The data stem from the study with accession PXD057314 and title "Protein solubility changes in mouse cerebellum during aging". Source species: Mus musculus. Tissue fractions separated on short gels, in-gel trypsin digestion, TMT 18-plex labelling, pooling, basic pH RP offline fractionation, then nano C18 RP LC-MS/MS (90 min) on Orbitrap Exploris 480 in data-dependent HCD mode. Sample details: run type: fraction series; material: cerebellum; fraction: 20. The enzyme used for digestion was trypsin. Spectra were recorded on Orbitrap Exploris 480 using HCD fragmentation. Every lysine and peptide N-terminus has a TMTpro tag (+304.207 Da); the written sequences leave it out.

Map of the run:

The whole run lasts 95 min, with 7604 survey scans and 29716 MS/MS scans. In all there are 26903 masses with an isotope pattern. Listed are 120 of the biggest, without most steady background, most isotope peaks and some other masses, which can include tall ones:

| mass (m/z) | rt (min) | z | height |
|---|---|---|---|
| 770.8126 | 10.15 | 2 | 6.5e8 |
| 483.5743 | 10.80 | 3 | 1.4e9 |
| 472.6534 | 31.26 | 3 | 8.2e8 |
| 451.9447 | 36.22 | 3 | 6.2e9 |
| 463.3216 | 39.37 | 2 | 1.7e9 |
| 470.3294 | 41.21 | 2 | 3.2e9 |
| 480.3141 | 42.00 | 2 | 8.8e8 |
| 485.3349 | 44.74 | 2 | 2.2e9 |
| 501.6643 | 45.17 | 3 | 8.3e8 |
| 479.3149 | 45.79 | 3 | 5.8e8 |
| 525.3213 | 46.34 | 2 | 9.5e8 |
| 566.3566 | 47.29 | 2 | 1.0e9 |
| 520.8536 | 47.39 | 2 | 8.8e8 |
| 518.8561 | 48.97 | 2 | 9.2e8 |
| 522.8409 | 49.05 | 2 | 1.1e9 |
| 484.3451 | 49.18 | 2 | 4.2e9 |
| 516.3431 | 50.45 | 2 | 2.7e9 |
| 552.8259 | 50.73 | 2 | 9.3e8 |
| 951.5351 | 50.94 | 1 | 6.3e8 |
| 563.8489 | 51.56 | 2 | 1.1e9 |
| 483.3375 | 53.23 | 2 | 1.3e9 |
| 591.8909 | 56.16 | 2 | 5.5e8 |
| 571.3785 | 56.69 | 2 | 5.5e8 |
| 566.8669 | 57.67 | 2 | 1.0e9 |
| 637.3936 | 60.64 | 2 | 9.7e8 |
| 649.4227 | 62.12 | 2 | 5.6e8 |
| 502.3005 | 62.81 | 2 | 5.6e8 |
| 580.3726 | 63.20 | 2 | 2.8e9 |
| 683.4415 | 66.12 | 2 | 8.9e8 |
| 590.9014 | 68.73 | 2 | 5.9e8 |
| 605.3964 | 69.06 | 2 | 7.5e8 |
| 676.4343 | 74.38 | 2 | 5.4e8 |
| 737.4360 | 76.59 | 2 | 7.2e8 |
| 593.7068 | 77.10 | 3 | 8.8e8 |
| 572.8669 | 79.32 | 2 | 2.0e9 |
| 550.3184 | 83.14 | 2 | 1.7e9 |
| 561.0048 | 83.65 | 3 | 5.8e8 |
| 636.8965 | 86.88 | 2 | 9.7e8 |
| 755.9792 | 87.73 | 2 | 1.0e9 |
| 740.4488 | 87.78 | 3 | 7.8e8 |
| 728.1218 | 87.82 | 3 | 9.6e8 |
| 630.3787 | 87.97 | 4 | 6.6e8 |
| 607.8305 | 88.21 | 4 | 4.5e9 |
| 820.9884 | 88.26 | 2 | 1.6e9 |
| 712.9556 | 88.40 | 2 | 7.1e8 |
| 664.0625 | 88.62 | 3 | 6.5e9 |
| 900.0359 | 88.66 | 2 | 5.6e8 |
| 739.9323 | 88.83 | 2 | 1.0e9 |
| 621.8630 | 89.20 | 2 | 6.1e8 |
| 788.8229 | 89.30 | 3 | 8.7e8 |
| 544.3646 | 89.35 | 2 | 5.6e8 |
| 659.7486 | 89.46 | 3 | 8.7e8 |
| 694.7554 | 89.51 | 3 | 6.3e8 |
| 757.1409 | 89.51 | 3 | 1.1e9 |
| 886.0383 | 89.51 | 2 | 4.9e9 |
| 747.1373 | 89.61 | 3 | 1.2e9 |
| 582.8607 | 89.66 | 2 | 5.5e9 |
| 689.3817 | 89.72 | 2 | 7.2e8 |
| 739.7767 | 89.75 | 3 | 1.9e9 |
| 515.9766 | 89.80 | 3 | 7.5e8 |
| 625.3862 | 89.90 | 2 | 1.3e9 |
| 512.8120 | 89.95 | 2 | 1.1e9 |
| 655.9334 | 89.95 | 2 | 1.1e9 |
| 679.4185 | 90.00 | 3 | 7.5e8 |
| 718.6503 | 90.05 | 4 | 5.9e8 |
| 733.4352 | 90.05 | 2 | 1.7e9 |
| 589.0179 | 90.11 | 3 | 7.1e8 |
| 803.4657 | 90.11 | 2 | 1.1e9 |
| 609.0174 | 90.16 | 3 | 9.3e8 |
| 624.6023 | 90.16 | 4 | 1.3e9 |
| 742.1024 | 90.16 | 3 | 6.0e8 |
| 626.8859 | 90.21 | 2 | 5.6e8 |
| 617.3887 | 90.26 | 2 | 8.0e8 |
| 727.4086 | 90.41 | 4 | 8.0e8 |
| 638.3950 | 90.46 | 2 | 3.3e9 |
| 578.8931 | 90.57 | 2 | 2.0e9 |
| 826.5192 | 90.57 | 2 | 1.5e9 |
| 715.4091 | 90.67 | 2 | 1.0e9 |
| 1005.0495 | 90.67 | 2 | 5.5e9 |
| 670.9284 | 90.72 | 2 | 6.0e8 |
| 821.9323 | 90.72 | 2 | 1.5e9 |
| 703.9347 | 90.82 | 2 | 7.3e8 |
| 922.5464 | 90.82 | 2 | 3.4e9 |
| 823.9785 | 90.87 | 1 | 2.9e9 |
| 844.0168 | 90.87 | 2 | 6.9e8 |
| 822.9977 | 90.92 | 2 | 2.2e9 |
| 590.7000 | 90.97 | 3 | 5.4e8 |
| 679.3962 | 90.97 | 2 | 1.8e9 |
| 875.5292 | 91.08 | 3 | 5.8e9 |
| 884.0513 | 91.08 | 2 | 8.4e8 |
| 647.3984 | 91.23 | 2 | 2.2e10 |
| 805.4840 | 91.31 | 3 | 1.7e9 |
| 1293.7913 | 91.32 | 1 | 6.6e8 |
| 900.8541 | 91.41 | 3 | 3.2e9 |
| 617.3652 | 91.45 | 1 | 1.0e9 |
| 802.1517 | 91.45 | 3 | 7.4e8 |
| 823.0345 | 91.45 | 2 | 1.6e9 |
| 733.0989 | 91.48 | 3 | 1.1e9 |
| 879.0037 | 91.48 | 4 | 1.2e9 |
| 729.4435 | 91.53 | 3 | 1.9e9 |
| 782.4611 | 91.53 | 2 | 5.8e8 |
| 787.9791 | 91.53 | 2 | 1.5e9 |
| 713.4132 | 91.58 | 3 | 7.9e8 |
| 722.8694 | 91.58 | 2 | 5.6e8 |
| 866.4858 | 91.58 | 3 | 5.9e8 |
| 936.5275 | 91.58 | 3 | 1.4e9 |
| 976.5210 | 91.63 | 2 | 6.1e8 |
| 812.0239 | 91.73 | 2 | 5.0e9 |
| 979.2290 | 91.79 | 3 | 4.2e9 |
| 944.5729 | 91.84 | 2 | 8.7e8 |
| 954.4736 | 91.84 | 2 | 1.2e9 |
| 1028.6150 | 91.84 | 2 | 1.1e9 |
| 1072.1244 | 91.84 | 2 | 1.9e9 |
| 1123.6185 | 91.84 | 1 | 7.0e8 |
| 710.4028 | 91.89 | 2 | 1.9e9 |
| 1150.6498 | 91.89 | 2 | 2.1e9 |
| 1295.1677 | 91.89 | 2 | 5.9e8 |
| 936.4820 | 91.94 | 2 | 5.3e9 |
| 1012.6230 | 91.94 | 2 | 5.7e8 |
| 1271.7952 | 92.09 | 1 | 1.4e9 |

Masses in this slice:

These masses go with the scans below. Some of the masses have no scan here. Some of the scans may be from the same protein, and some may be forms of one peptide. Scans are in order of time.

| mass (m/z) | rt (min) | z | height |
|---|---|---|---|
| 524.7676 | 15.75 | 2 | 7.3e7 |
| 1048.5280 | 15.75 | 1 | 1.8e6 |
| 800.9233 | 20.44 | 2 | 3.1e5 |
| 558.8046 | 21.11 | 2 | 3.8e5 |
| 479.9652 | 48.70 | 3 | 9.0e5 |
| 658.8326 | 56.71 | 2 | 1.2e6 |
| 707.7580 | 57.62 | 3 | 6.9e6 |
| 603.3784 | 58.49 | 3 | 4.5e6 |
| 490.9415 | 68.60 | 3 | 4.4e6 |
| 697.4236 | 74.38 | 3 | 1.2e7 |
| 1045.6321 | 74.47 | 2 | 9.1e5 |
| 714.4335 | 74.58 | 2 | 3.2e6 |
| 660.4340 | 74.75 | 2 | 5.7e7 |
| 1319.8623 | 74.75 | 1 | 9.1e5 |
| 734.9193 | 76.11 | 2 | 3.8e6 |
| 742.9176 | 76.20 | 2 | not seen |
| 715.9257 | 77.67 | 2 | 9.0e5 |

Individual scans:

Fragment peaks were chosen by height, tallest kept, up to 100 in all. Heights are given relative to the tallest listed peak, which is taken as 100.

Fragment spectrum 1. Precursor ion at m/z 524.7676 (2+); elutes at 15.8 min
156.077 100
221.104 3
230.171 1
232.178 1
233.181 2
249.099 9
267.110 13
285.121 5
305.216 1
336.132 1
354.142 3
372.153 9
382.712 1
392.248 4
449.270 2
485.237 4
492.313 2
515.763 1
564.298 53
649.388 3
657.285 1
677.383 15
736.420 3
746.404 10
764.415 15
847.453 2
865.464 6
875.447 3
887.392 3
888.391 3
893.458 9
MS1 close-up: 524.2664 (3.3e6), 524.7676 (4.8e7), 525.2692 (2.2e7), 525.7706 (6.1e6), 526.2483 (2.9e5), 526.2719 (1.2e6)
Ion assignments: 156.077 y1+, 267.110 y2-H2O+, 285.121 y2+, 305.216 whole tag, 354.142 y3-H2O+, 372.153 y3+, 392.248 b1+, 449.270 b2+, 485.237 y4+, 515.763 precursor-H2O++, 564.298 b3+, 649.388 a4+, 657.285 y6+, 677.383 b4+, 736.420 a5+, 746.404 b5-H2O+, 764.415 b5+, 865.464 a6+, 875.447 b6-H2O+, 893.458 b6+
First choice: SGDISEH
Confidence in the match: 0.99
Protein: Transcription factor A, mitochondrial (Tfam, P40630)

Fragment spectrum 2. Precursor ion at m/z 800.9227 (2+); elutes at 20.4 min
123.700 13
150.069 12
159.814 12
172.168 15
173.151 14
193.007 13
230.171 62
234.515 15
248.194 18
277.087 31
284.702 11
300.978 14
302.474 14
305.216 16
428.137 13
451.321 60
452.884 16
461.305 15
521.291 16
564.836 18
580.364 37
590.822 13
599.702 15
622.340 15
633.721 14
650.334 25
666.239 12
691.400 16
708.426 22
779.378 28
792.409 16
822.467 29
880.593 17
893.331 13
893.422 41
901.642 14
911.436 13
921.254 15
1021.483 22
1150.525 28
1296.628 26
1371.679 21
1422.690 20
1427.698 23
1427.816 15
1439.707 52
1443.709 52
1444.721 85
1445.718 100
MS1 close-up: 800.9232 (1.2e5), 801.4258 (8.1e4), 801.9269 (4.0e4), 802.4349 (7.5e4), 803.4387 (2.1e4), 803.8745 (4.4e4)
Ion assignments: 305.216 whole tag, 451.321 y1+, 521.291 b2+, 580.364 y2+, 622.340 a3+, 650.334 b3+, 691.400 y3-NH3+, 708.426 y3+, 779.378 b4+, 792.409 precursor-NH3++, 822.467 y4+, 893.422 b5+, 1021.483 b6+, 1150.525 b7+
First choice: SEEENQEK
Confidence in the match: 0.99
Protein: Serine/threonine-protein kinase BRSK1 (Brsk1, Q5RJI5) (or a close relative)

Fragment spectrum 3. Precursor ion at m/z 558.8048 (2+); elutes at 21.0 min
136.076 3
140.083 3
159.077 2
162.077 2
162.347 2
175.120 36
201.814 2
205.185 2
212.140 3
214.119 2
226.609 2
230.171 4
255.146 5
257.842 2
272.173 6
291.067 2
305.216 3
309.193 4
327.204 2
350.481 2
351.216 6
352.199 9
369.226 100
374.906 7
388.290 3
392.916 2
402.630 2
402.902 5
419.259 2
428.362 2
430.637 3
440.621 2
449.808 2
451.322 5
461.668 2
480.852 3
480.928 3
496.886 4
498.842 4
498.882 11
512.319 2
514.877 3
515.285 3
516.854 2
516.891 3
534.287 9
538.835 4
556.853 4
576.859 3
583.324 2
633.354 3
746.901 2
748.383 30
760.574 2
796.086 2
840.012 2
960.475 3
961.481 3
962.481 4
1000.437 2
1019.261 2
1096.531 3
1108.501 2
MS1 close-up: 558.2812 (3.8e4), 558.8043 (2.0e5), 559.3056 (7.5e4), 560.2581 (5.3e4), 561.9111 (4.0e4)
Ion assignments: 175.120 y1+, 255.146 y2-NH3+, 272.173 y2+, 305.216 whole tag, 351.216 y3-H2O+, 352.199 y3-NH3+, 369.226 y3+, 419.259 b1+, 534.287 b2+, 583.324 y5+, 633.354 b3+, 748.383 b4+
First choice: NDVDPPR
Confidence in the match: 0.75
Protein: Serine/threonine-protein kinase BRSK1 (Brsk1, Q5RJI5), if the peptide is right

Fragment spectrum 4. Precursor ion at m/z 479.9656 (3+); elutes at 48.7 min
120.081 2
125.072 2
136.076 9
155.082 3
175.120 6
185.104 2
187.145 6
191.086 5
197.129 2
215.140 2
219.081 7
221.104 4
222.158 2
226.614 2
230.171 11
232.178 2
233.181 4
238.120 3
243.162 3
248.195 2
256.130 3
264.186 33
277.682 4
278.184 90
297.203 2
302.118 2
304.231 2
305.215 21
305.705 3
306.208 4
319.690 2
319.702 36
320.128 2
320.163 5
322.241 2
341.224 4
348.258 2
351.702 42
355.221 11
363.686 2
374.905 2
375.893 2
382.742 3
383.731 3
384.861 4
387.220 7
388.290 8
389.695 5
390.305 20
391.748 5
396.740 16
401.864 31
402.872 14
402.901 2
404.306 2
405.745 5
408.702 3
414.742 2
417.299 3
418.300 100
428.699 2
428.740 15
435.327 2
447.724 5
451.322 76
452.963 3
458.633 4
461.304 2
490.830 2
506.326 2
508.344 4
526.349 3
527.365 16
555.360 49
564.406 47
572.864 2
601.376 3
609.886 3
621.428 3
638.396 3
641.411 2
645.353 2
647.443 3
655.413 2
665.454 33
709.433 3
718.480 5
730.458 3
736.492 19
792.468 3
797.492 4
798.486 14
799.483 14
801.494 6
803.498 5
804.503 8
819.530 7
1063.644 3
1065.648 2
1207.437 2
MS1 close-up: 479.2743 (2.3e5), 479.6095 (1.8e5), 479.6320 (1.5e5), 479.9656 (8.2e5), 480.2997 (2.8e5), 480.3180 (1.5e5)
Ion assignments: 187.145 int TL-CO, 191.086 int M(ox)A-CO, 197.129 int TL-H2O, 215.140 int TL, 219.081 int M(ox)A, 278.184 b2++, 302.118 int M(ox)AT-H2O, 305.215 whole tag, 320.128 int M(ox)AT, 351.702 b3++, 387.220 b4++, 390.305 a1+, 418.300 b1+, 428.740 b5-H2O++, 451.322 y1+, 458.633 precursor-CH4SO+++, 527.365 a2+, 555.360 b2+, 564.406 y2+, 638.396 b3-CH4SO+, 647.443 y3-H2O+, 665.454 y3+, 709.433 b4-CH4SO+, 718.480 y4-H2O+, 736.492 y4+, 819.530 y5-CH4SO+
First choice: LHM(ox)ATLK
Confidence in the match: 0.99
Protein: StAR-related lipid transfer protein 7, mitochondrial (Stard7, Q8R1R3)

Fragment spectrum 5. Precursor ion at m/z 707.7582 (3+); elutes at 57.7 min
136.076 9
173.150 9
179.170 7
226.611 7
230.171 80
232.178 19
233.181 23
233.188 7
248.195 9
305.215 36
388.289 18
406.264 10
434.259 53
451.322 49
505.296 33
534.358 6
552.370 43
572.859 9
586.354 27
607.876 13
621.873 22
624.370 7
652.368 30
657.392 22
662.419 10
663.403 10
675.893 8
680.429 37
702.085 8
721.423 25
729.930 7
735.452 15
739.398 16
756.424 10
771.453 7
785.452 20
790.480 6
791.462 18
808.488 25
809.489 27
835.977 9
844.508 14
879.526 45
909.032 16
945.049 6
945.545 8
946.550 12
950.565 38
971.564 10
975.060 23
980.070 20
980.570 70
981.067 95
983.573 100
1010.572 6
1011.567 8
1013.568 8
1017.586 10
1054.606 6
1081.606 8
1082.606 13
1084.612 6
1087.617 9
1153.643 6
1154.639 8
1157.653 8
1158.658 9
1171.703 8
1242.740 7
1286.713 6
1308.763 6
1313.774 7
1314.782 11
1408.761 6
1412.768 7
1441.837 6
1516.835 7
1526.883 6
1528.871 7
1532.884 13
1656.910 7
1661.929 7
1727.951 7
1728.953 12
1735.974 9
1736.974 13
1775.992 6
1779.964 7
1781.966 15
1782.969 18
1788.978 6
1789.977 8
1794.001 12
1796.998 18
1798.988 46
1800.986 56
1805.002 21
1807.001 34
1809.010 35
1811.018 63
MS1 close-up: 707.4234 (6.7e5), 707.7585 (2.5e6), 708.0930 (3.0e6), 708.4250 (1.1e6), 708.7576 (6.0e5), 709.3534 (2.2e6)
Ion assignments: 305.215 whole tag, 406.264 a1+, 434.259 b1+, 451.322 y1+, 505.296 b2+, 534.358 y2-H2O+, 552.370 y2+, 586.354 b5++, 621.873 b6++, 624.370 a3+, 652.368 b3+, 657.392 b7++, 662.419 y3-H2O+, 663.403 y3-NH3+, 680.429 y3+, 702.085 precursor-NH3+++, 721.423 b8++, 735.452 y8++, 739.398 b4+, 785.452 b9++, 790.480 y4-H2O+, 791.462 y4-NH3+, 808.488 y4+, 835.977 b10++, 844.508 y10++, 879.526 y5+, 950.565 y6+, 1171.703 b5+, 1242.740 b6+, 1313.774 b7+, 1314.782 b7+ isotope, 1441.837 b8+
First choice: EAFSKAAQQTK
Confidence in the match: 0.99
Protein: Aquaporin-4 (Aqp4, P55088)

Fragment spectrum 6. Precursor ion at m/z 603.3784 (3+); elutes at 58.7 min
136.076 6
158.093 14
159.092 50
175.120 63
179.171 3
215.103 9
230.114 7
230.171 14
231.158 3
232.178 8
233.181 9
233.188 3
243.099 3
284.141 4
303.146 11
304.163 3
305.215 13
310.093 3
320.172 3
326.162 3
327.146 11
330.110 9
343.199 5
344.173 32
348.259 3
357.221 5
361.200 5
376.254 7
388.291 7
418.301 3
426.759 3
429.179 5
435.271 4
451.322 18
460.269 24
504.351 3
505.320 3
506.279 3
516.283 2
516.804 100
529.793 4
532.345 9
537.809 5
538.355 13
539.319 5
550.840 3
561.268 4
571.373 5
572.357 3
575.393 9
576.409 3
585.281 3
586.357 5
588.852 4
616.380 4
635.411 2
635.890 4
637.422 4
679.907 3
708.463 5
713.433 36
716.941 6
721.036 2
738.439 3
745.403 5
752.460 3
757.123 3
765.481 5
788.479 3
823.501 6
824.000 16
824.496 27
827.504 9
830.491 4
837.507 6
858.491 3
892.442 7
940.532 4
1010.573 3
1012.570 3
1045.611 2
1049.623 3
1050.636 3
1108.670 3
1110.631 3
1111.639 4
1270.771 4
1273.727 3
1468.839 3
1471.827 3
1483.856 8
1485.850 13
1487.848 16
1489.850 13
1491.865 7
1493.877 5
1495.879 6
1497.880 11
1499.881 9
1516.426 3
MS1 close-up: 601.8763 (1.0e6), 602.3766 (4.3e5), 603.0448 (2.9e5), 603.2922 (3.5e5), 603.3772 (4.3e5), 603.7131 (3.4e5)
Ion assignments: 136.076 imm(Y), 305.215 whole tag, 348.259 a1+, 376.254 b1+, 451.322 y1+, 538.355 y2+, 539.319 b2+, 550.840 b4++, 586.357 b5++, 635.411 y6++, 635.890 b6++, 637.422 y3+, 708.463 y4+, 716.941 y7++, 837.507 y5+, 1270.771 b6+
First choice: AYKEAVSK
Confidence in the match: 0.90
Protein: Transcription factor A, mitochondrial (Tfam, P40630)

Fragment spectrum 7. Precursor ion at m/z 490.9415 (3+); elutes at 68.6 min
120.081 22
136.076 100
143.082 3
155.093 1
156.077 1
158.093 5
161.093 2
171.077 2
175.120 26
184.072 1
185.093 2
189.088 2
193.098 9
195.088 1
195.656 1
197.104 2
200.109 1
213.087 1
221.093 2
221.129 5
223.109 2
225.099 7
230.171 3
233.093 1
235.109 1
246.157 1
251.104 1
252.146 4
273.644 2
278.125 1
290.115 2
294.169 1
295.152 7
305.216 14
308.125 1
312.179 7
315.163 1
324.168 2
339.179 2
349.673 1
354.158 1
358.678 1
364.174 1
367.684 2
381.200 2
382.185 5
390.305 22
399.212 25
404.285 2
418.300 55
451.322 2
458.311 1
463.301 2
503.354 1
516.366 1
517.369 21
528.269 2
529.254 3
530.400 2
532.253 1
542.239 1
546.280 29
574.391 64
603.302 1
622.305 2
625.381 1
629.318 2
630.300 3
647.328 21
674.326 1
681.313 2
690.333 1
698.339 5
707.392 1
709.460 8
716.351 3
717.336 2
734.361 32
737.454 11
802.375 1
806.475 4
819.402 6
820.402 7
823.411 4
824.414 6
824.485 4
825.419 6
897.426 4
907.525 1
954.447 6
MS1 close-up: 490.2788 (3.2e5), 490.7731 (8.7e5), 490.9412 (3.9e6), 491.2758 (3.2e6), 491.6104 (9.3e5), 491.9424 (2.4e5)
Ion assignments: 120.081 imm(F), 136.076 imm(Y), 158.093 y1-NH3+, 161.093 int ST-CO, 171.077 int ST-H2O, 175.120 y1+, 189.088 int ST, 193.098 int GY-CO, 197.104 int SH-CO, 200.109 y3++, 221.093 int GY, 223.109 int YS-CO, 225.099 int SH, 233.093 int YS-H2O, 235.109 int FS, 251.104 int YS, 273.644 y4++, 290.115 int GYS-H2O, 294.169 y2-H2O+, 295.152 y2-NH3+, 305.216 whole tag, 308.125 int GYS, 312.179 y2+, 315.163 y5-H2O++, 324.168 y5++, 358.678 y6-H2O++, 367.684 y6++, 381.200 y3-H2O+, 382.185 y3-NH3+, 390.305 a1+, 399.212 y3+, 418.300 b1+, 517.369 b2+, 528.269 y4-H2O+, 529.254 y4-NH3+, 546.280 y4+, 574.391 b3+, 629.318 y5-H2O+, 630.300 y5-NH3+, 647.328 y5+, 709.460 a4+, 716.351 y6-H2O+, 717.336 y6-NH3+, 734.361 y6+, 737.454 b4+, 806.475 b5-H2O+, 824.485 b5+, 897.426 y7+, 907.525 b6-H2O+, 954.447 y8+
First choice: LVGYSTFSHR
Confidence in the match: 0.99
Protein: Mitochondrial intermediate peptidase (Mipep, A6H611)

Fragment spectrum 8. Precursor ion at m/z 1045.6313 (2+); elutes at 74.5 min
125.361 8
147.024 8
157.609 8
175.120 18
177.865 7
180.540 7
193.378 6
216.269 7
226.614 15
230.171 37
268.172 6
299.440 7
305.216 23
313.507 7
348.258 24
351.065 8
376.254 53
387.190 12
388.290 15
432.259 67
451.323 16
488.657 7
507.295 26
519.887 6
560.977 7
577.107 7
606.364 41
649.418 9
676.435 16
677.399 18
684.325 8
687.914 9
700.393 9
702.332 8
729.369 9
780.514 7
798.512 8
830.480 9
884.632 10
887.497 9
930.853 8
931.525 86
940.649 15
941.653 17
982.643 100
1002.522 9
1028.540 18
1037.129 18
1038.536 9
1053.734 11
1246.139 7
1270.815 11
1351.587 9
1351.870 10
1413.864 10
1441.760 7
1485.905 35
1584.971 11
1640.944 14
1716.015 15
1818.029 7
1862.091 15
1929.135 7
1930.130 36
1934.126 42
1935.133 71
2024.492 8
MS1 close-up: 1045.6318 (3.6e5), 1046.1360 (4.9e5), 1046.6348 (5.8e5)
Ion assignments: 305.216 whole tag, 348.258 a1+, 376.254 b1+, 451.323 y1+, 507.295 b2+, 606.364 b3+, 677.399 b4+, 940.649 y3+, 941.653 y3+ isotope, 1053.734 y4+, 1413.864 y8+
First choice: AMVASGSELGKK
Confidence in the match: 0.99
Protein: Adenylate kinase 2, mitochondrial (Ak2, Q9WTP6)

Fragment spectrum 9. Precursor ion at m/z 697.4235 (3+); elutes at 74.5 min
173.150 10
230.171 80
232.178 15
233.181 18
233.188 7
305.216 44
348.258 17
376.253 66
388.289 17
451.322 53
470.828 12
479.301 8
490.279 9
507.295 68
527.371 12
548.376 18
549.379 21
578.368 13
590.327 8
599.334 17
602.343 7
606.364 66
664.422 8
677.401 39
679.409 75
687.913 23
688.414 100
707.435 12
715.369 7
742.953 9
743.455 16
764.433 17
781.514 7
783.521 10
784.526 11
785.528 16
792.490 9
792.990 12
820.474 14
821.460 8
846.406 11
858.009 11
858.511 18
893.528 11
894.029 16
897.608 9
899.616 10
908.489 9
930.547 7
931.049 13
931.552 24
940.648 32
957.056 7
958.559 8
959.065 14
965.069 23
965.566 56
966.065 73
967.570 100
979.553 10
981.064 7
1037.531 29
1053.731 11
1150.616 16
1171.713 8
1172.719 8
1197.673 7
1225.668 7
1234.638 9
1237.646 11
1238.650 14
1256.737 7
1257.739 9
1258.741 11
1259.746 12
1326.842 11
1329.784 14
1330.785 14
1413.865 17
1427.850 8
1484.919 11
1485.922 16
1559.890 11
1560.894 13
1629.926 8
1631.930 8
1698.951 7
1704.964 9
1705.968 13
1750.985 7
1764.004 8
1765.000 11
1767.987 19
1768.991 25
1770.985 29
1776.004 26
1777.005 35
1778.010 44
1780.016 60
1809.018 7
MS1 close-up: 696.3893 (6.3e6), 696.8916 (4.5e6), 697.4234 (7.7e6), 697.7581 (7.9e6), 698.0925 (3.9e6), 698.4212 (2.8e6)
The same neutral mass as scan 8, in a different charge state and at about the same time. Recurring here: that scan's b1+, b2+, b3+, b4+, y1+, y3+, y4+ and y8+.
Ion assignments: 305.216 whole tag, 348.258 a1+, 376.253 b1+, 451.322 y1+, 470.828 y3++, 479.301 a2+, 507.295 b2+, 527.371 y4++, 578.368 a3+, 606.364 b3+, 677.401 b4+, 707.435 y8++, 742.953 y9++, 764.433 b5+, 792.490 y10++, 792.990 y10++ isotope, 820.474 b11++, 821.460 b6+, 858.009 y11++, 858.511 y11++ isotope, 908.489 b7+, 940.648 y3+, 1037.531 b8+, 1053.731 y4+, 1150.616 b9+, 1326.842 y7+, 1413.865 y8+
First choice: AMVASGSELGKK
Confidence in the match: 0.99
Protein: Adenylate kinase 2, mitochondrial (Ak2, Q9WTP6)

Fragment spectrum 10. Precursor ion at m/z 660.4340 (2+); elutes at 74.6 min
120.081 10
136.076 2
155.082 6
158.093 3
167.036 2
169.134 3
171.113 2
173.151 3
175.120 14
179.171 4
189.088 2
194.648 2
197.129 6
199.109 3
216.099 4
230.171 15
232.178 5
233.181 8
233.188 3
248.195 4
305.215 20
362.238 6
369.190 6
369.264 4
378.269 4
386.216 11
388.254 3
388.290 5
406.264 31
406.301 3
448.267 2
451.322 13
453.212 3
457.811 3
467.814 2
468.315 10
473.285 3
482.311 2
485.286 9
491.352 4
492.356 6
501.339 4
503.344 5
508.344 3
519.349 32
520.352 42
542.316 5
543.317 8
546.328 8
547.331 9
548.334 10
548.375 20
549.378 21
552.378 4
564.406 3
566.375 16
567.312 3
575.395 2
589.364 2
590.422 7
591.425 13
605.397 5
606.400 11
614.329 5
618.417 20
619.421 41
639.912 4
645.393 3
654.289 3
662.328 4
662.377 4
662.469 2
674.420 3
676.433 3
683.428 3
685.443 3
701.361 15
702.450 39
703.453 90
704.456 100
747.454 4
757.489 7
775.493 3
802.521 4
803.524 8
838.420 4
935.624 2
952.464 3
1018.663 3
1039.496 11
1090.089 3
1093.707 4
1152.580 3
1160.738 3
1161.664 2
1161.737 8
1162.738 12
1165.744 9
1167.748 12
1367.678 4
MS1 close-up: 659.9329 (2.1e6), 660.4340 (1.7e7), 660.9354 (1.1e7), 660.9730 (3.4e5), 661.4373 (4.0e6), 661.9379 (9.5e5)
Ion assignments: 305.215 whole tag, 378.269 a1+, 406.264 b1+, 451.322 y1+, 491.352 a2+, 501.339 b2-H2O+, 519.349 b2+, 548.375 y2+, 590.422 a3+, 605.397 y3+, 618.417 b3+, 702.450 y4+
First choice: TLVPGPK
Confidence in the match: 0.95
Protein: Peptidyl-prolyl cis-trans isomerase FKBP8 (Fkbp8, O35465)

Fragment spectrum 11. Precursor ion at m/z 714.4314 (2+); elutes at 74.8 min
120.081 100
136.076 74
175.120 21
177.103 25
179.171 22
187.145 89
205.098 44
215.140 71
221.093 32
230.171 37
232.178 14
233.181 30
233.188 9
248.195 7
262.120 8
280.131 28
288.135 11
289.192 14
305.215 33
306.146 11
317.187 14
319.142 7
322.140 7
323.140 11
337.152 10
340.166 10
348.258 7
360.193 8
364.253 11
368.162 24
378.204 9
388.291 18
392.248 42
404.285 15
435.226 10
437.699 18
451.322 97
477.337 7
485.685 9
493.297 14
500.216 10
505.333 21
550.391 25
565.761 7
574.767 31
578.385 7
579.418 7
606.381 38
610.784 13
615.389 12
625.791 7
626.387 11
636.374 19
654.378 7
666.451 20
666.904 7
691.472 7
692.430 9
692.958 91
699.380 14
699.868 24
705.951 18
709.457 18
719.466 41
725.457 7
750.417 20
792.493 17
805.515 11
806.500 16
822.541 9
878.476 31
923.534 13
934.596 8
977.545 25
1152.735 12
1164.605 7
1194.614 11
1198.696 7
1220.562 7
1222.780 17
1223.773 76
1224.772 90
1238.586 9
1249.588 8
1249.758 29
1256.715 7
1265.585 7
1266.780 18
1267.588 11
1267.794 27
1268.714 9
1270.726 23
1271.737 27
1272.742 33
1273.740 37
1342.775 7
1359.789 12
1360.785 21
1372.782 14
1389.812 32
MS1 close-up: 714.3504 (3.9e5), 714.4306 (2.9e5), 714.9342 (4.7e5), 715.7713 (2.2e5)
Ion assignments: 305.215 whole tag, 364.253 a1+, 392.248 b1+, 451.322 y1+, 477.337 a2+, 505.333 b2+, 550.391 y2+, 636.374 b3+, 750.417 b4+, 792.493 y4+, 878.476 b5+, 923.534 y5+, 977.545 b6+
First choice: SLMNQVK
Confidence in the match: 0.90
Protein: DNA repair endonuclease XPF (Ercc4, Q9QZD4)

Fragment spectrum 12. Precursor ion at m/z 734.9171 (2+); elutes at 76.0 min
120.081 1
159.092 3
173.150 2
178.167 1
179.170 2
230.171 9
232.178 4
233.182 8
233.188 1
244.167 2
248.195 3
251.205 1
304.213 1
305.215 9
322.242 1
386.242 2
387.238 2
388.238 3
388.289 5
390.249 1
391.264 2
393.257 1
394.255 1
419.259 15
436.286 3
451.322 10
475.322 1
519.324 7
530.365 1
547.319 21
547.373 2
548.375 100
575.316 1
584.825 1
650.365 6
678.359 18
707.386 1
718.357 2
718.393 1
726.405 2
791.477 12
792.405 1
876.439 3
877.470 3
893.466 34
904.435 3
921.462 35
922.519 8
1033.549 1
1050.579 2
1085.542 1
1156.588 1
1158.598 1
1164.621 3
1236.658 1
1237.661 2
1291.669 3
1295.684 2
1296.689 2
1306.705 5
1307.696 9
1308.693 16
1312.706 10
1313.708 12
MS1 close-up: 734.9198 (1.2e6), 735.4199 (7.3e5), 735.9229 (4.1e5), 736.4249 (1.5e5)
Ion assignments: 159.092 imm(W), 305.215 whole tag, 391.264 a1+, 419.259 b1+, 451.322 y1+, 519.324 a2+, 530.365 y2-H2O+, 547.319 b2+, 548.375 y2+, 650.365 a3+, 678.359 b3+, 718.357 b4-NH3+, 726.405 precursor-NH3++, 791.477 y4+, 893.466 a5+, 904.435 b5-NH3+, 921.462 b5+, 922.519 y5+, 1033.549 y6-NH3+, 1050.579 y6+
First choice: NQMGWPK
Confidence in the match: 0.95
Protein: Guanine nucleotide-binding protein-like 3-like protein (Gnl3l, Q6PGG6)

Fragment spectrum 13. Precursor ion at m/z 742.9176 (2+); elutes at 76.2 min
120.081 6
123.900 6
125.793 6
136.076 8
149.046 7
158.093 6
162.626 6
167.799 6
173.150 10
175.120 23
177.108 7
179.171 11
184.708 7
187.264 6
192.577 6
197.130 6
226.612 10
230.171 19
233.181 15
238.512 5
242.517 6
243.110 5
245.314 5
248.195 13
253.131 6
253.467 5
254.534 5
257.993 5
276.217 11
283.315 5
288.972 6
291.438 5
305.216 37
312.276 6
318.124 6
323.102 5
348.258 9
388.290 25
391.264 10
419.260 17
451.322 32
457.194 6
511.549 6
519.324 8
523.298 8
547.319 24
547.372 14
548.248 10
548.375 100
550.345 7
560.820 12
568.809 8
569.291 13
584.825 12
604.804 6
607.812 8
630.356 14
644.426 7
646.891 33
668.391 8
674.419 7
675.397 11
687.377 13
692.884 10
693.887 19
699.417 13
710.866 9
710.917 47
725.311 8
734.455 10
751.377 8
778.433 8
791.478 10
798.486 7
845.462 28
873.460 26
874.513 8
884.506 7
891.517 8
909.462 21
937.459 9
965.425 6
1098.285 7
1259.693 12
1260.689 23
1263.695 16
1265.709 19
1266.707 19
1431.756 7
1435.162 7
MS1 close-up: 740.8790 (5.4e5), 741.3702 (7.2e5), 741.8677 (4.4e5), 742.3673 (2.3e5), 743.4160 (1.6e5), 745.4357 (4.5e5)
Compared with scan 12, this peptide measures about 16.00 Da heavier. Recurring here: that scan's b1+, b2+, y1+, y2+ and y4+. Moved by the same mass: that scan's b5+ to 937.459.
Ion assignments: 305.216 whole tag, 391.264 a1+, 419.260 b1+, 451.322 y1+, 519.324 a2+, 547.319 b2+, 548.375 y2+, 630.356 b3-CH4SO+, 687.377 b4-CH4SO+, 710.917 precursor-CH4SO++, 734.455 y3+, 751.377 b4+, 791.478 y4+, 873.460 b5-CH4SO+, 874.513 y5-CH4SO+, 909.462 a5+, 937.459 b5+
First choice: NQM(ox)GWPK
Confidence in the match: 0.99
Protein: Guanine nucleotide-binding protein-like 3-like protein (Gnl3l, Q6PGG6)

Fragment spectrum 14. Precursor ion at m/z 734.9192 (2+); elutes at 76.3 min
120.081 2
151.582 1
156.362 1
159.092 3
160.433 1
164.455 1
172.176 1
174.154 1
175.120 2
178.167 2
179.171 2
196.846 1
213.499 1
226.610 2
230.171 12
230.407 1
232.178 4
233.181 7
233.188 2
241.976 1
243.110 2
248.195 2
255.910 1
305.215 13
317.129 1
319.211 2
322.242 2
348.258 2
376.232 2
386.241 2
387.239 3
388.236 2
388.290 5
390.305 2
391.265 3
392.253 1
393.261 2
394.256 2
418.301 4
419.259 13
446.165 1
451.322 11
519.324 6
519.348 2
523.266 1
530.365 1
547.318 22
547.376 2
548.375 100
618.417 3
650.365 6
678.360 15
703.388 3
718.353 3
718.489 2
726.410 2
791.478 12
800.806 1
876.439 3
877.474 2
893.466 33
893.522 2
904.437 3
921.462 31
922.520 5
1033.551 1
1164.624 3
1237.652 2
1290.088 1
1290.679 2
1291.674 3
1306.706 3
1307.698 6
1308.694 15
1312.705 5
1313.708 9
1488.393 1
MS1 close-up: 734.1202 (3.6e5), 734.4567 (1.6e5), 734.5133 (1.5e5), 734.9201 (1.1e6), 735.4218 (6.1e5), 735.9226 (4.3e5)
Same precursor as scan 12 and at about the same time. Recurring here: scan 12's b1+, b2+, b3+, b5+, y1+, y2+, y4+ and y5+.
Ion assignments: 159.092 imm(W), 305.215 whole tag, 317.129 int QMG, 391.265 a1+, 419.259 b1+, 451.322 y1+, 519.324 a2+, 530.365 y2-H2O+, 547.318 b2+, 548.375 y2+, 650.365 a3+, 678.360 b3+, 718.353 b4-NH3+, 726.410 precursor-NH3++, 791.478 y4+, 893.466 a5+, 904.437 b5-NH3+, 921.462 b5+, 922.520 y5+, 1033.551 y6-NH3+
First choice: NQMGWPK
Confidence in the match: 0.85
Protein: Guanine nucleotide-binding protein-like 3-like protein (Gnl3l, Q6PGG6)

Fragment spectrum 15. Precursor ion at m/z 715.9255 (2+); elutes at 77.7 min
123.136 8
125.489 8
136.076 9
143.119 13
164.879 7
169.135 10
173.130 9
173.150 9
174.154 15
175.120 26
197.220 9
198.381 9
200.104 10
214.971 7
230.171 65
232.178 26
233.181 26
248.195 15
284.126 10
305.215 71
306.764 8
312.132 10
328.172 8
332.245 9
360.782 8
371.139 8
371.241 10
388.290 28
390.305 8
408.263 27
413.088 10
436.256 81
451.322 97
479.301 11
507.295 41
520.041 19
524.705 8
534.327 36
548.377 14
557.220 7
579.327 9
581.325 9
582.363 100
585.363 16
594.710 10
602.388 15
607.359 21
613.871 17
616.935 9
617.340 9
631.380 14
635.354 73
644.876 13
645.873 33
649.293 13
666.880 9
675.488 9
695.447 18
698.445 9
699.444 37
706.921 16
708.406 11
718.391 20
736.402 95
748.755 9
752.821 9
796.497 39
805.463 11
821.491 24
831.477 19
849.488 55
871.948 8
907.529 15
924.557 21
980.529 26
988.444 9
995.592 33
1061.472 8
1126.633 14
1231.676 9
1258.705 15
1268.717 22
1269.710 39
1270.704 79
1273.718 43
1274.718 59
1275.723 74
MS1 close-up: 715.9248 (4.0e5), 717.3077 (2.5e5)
Ion assignments: 200.104 int AQ, 305.215 whole tag, 408.263 a1+, 436.256 b1+, 451.322 y1+, 479.301 a2+, 507.295 b2+, 582.363 y2+, 607.359 a3+, 617.340 b3-H2O+, 635.354 b3+, 695.447 y3+, 706.921 precursor-H2O++, 708.406 a4+, 718.391 b4-H2O+, 736.402 b4+, 796.497 y4+, 821.491 a5+, 831.477 b5-H2O+, 849.488 b5+, 907.529 y5-NH3+, 924.557 y5+, 980.529 b6+, 995.592 y6+
First choice: MAQTIMK
Confidence in the match: 0.99
Protein: V-type proton ATPase subunit D (Atp6v1d, P57746)

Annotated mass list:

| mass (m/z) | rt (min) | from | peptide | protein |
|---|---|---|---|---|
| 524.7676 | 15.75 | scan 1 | SGDISEH | Tfam |
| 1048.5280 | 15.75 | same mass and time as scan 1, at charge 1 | SGDISEH | Tfam |
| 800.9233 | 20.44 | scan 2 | SEEENQEK | Brsk1 (or a close relative) |
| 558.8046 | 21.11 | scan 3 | NDVDPPR (uncertain) | Brsk1, if the peptide is right |
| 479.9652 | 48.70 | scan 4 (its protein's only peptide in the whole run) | LHM(ox)ATLK | Stard7 (rests on one peptide) |
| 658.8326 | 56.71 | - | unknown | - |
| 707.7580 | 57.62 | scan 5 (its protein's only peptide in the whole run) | EAFSKAAQQTK | Aqp4 (rests on one peptide) |
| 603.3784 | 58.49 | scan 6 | AYKEAVSK | Tfam |
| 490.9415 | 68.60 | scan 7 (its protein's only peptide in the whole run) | LVGYSTFSHR | Mipep (rests on one peptide) |
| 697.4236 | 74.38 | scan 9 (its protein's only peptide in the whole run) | AMVASGSELGKK | Ak2 (rests on one peptide) |
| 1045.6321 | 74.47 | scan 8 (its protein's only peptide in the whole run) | AMVASGSELGKK | Ak2 (rests on one peptide) |
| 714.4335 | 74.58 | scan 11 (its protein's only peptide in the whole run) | SLMNQVK | Ercc4 (rests on one peptide) |
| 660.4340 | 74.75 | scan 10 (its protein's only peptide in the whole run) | TLVPGPK | Fkbp8 (rests on one peptide) |
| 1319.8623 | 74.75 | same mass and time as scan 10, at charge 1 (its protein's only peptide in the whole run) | TLVPGPK | Fkbp8 (rests on one peptide) |
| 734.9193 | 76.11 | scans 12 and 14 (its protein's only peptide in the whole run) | NQMGWPK | Gnl3l (rests on one peptide) |
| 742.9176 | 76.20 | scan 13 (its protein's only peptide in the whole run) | NQM(ox)GWPK | Gnl3l (rests on one peptide) |
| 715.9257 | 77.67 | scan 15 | MAQTIMK | Atp6v1d |

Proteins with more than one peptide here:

- Scans 1 and 6: 2 peptides of Transcription factor A, mitochondrial (Tfam, P40630). These scans cover residues 108-115 and 237-243 of its 243 residues.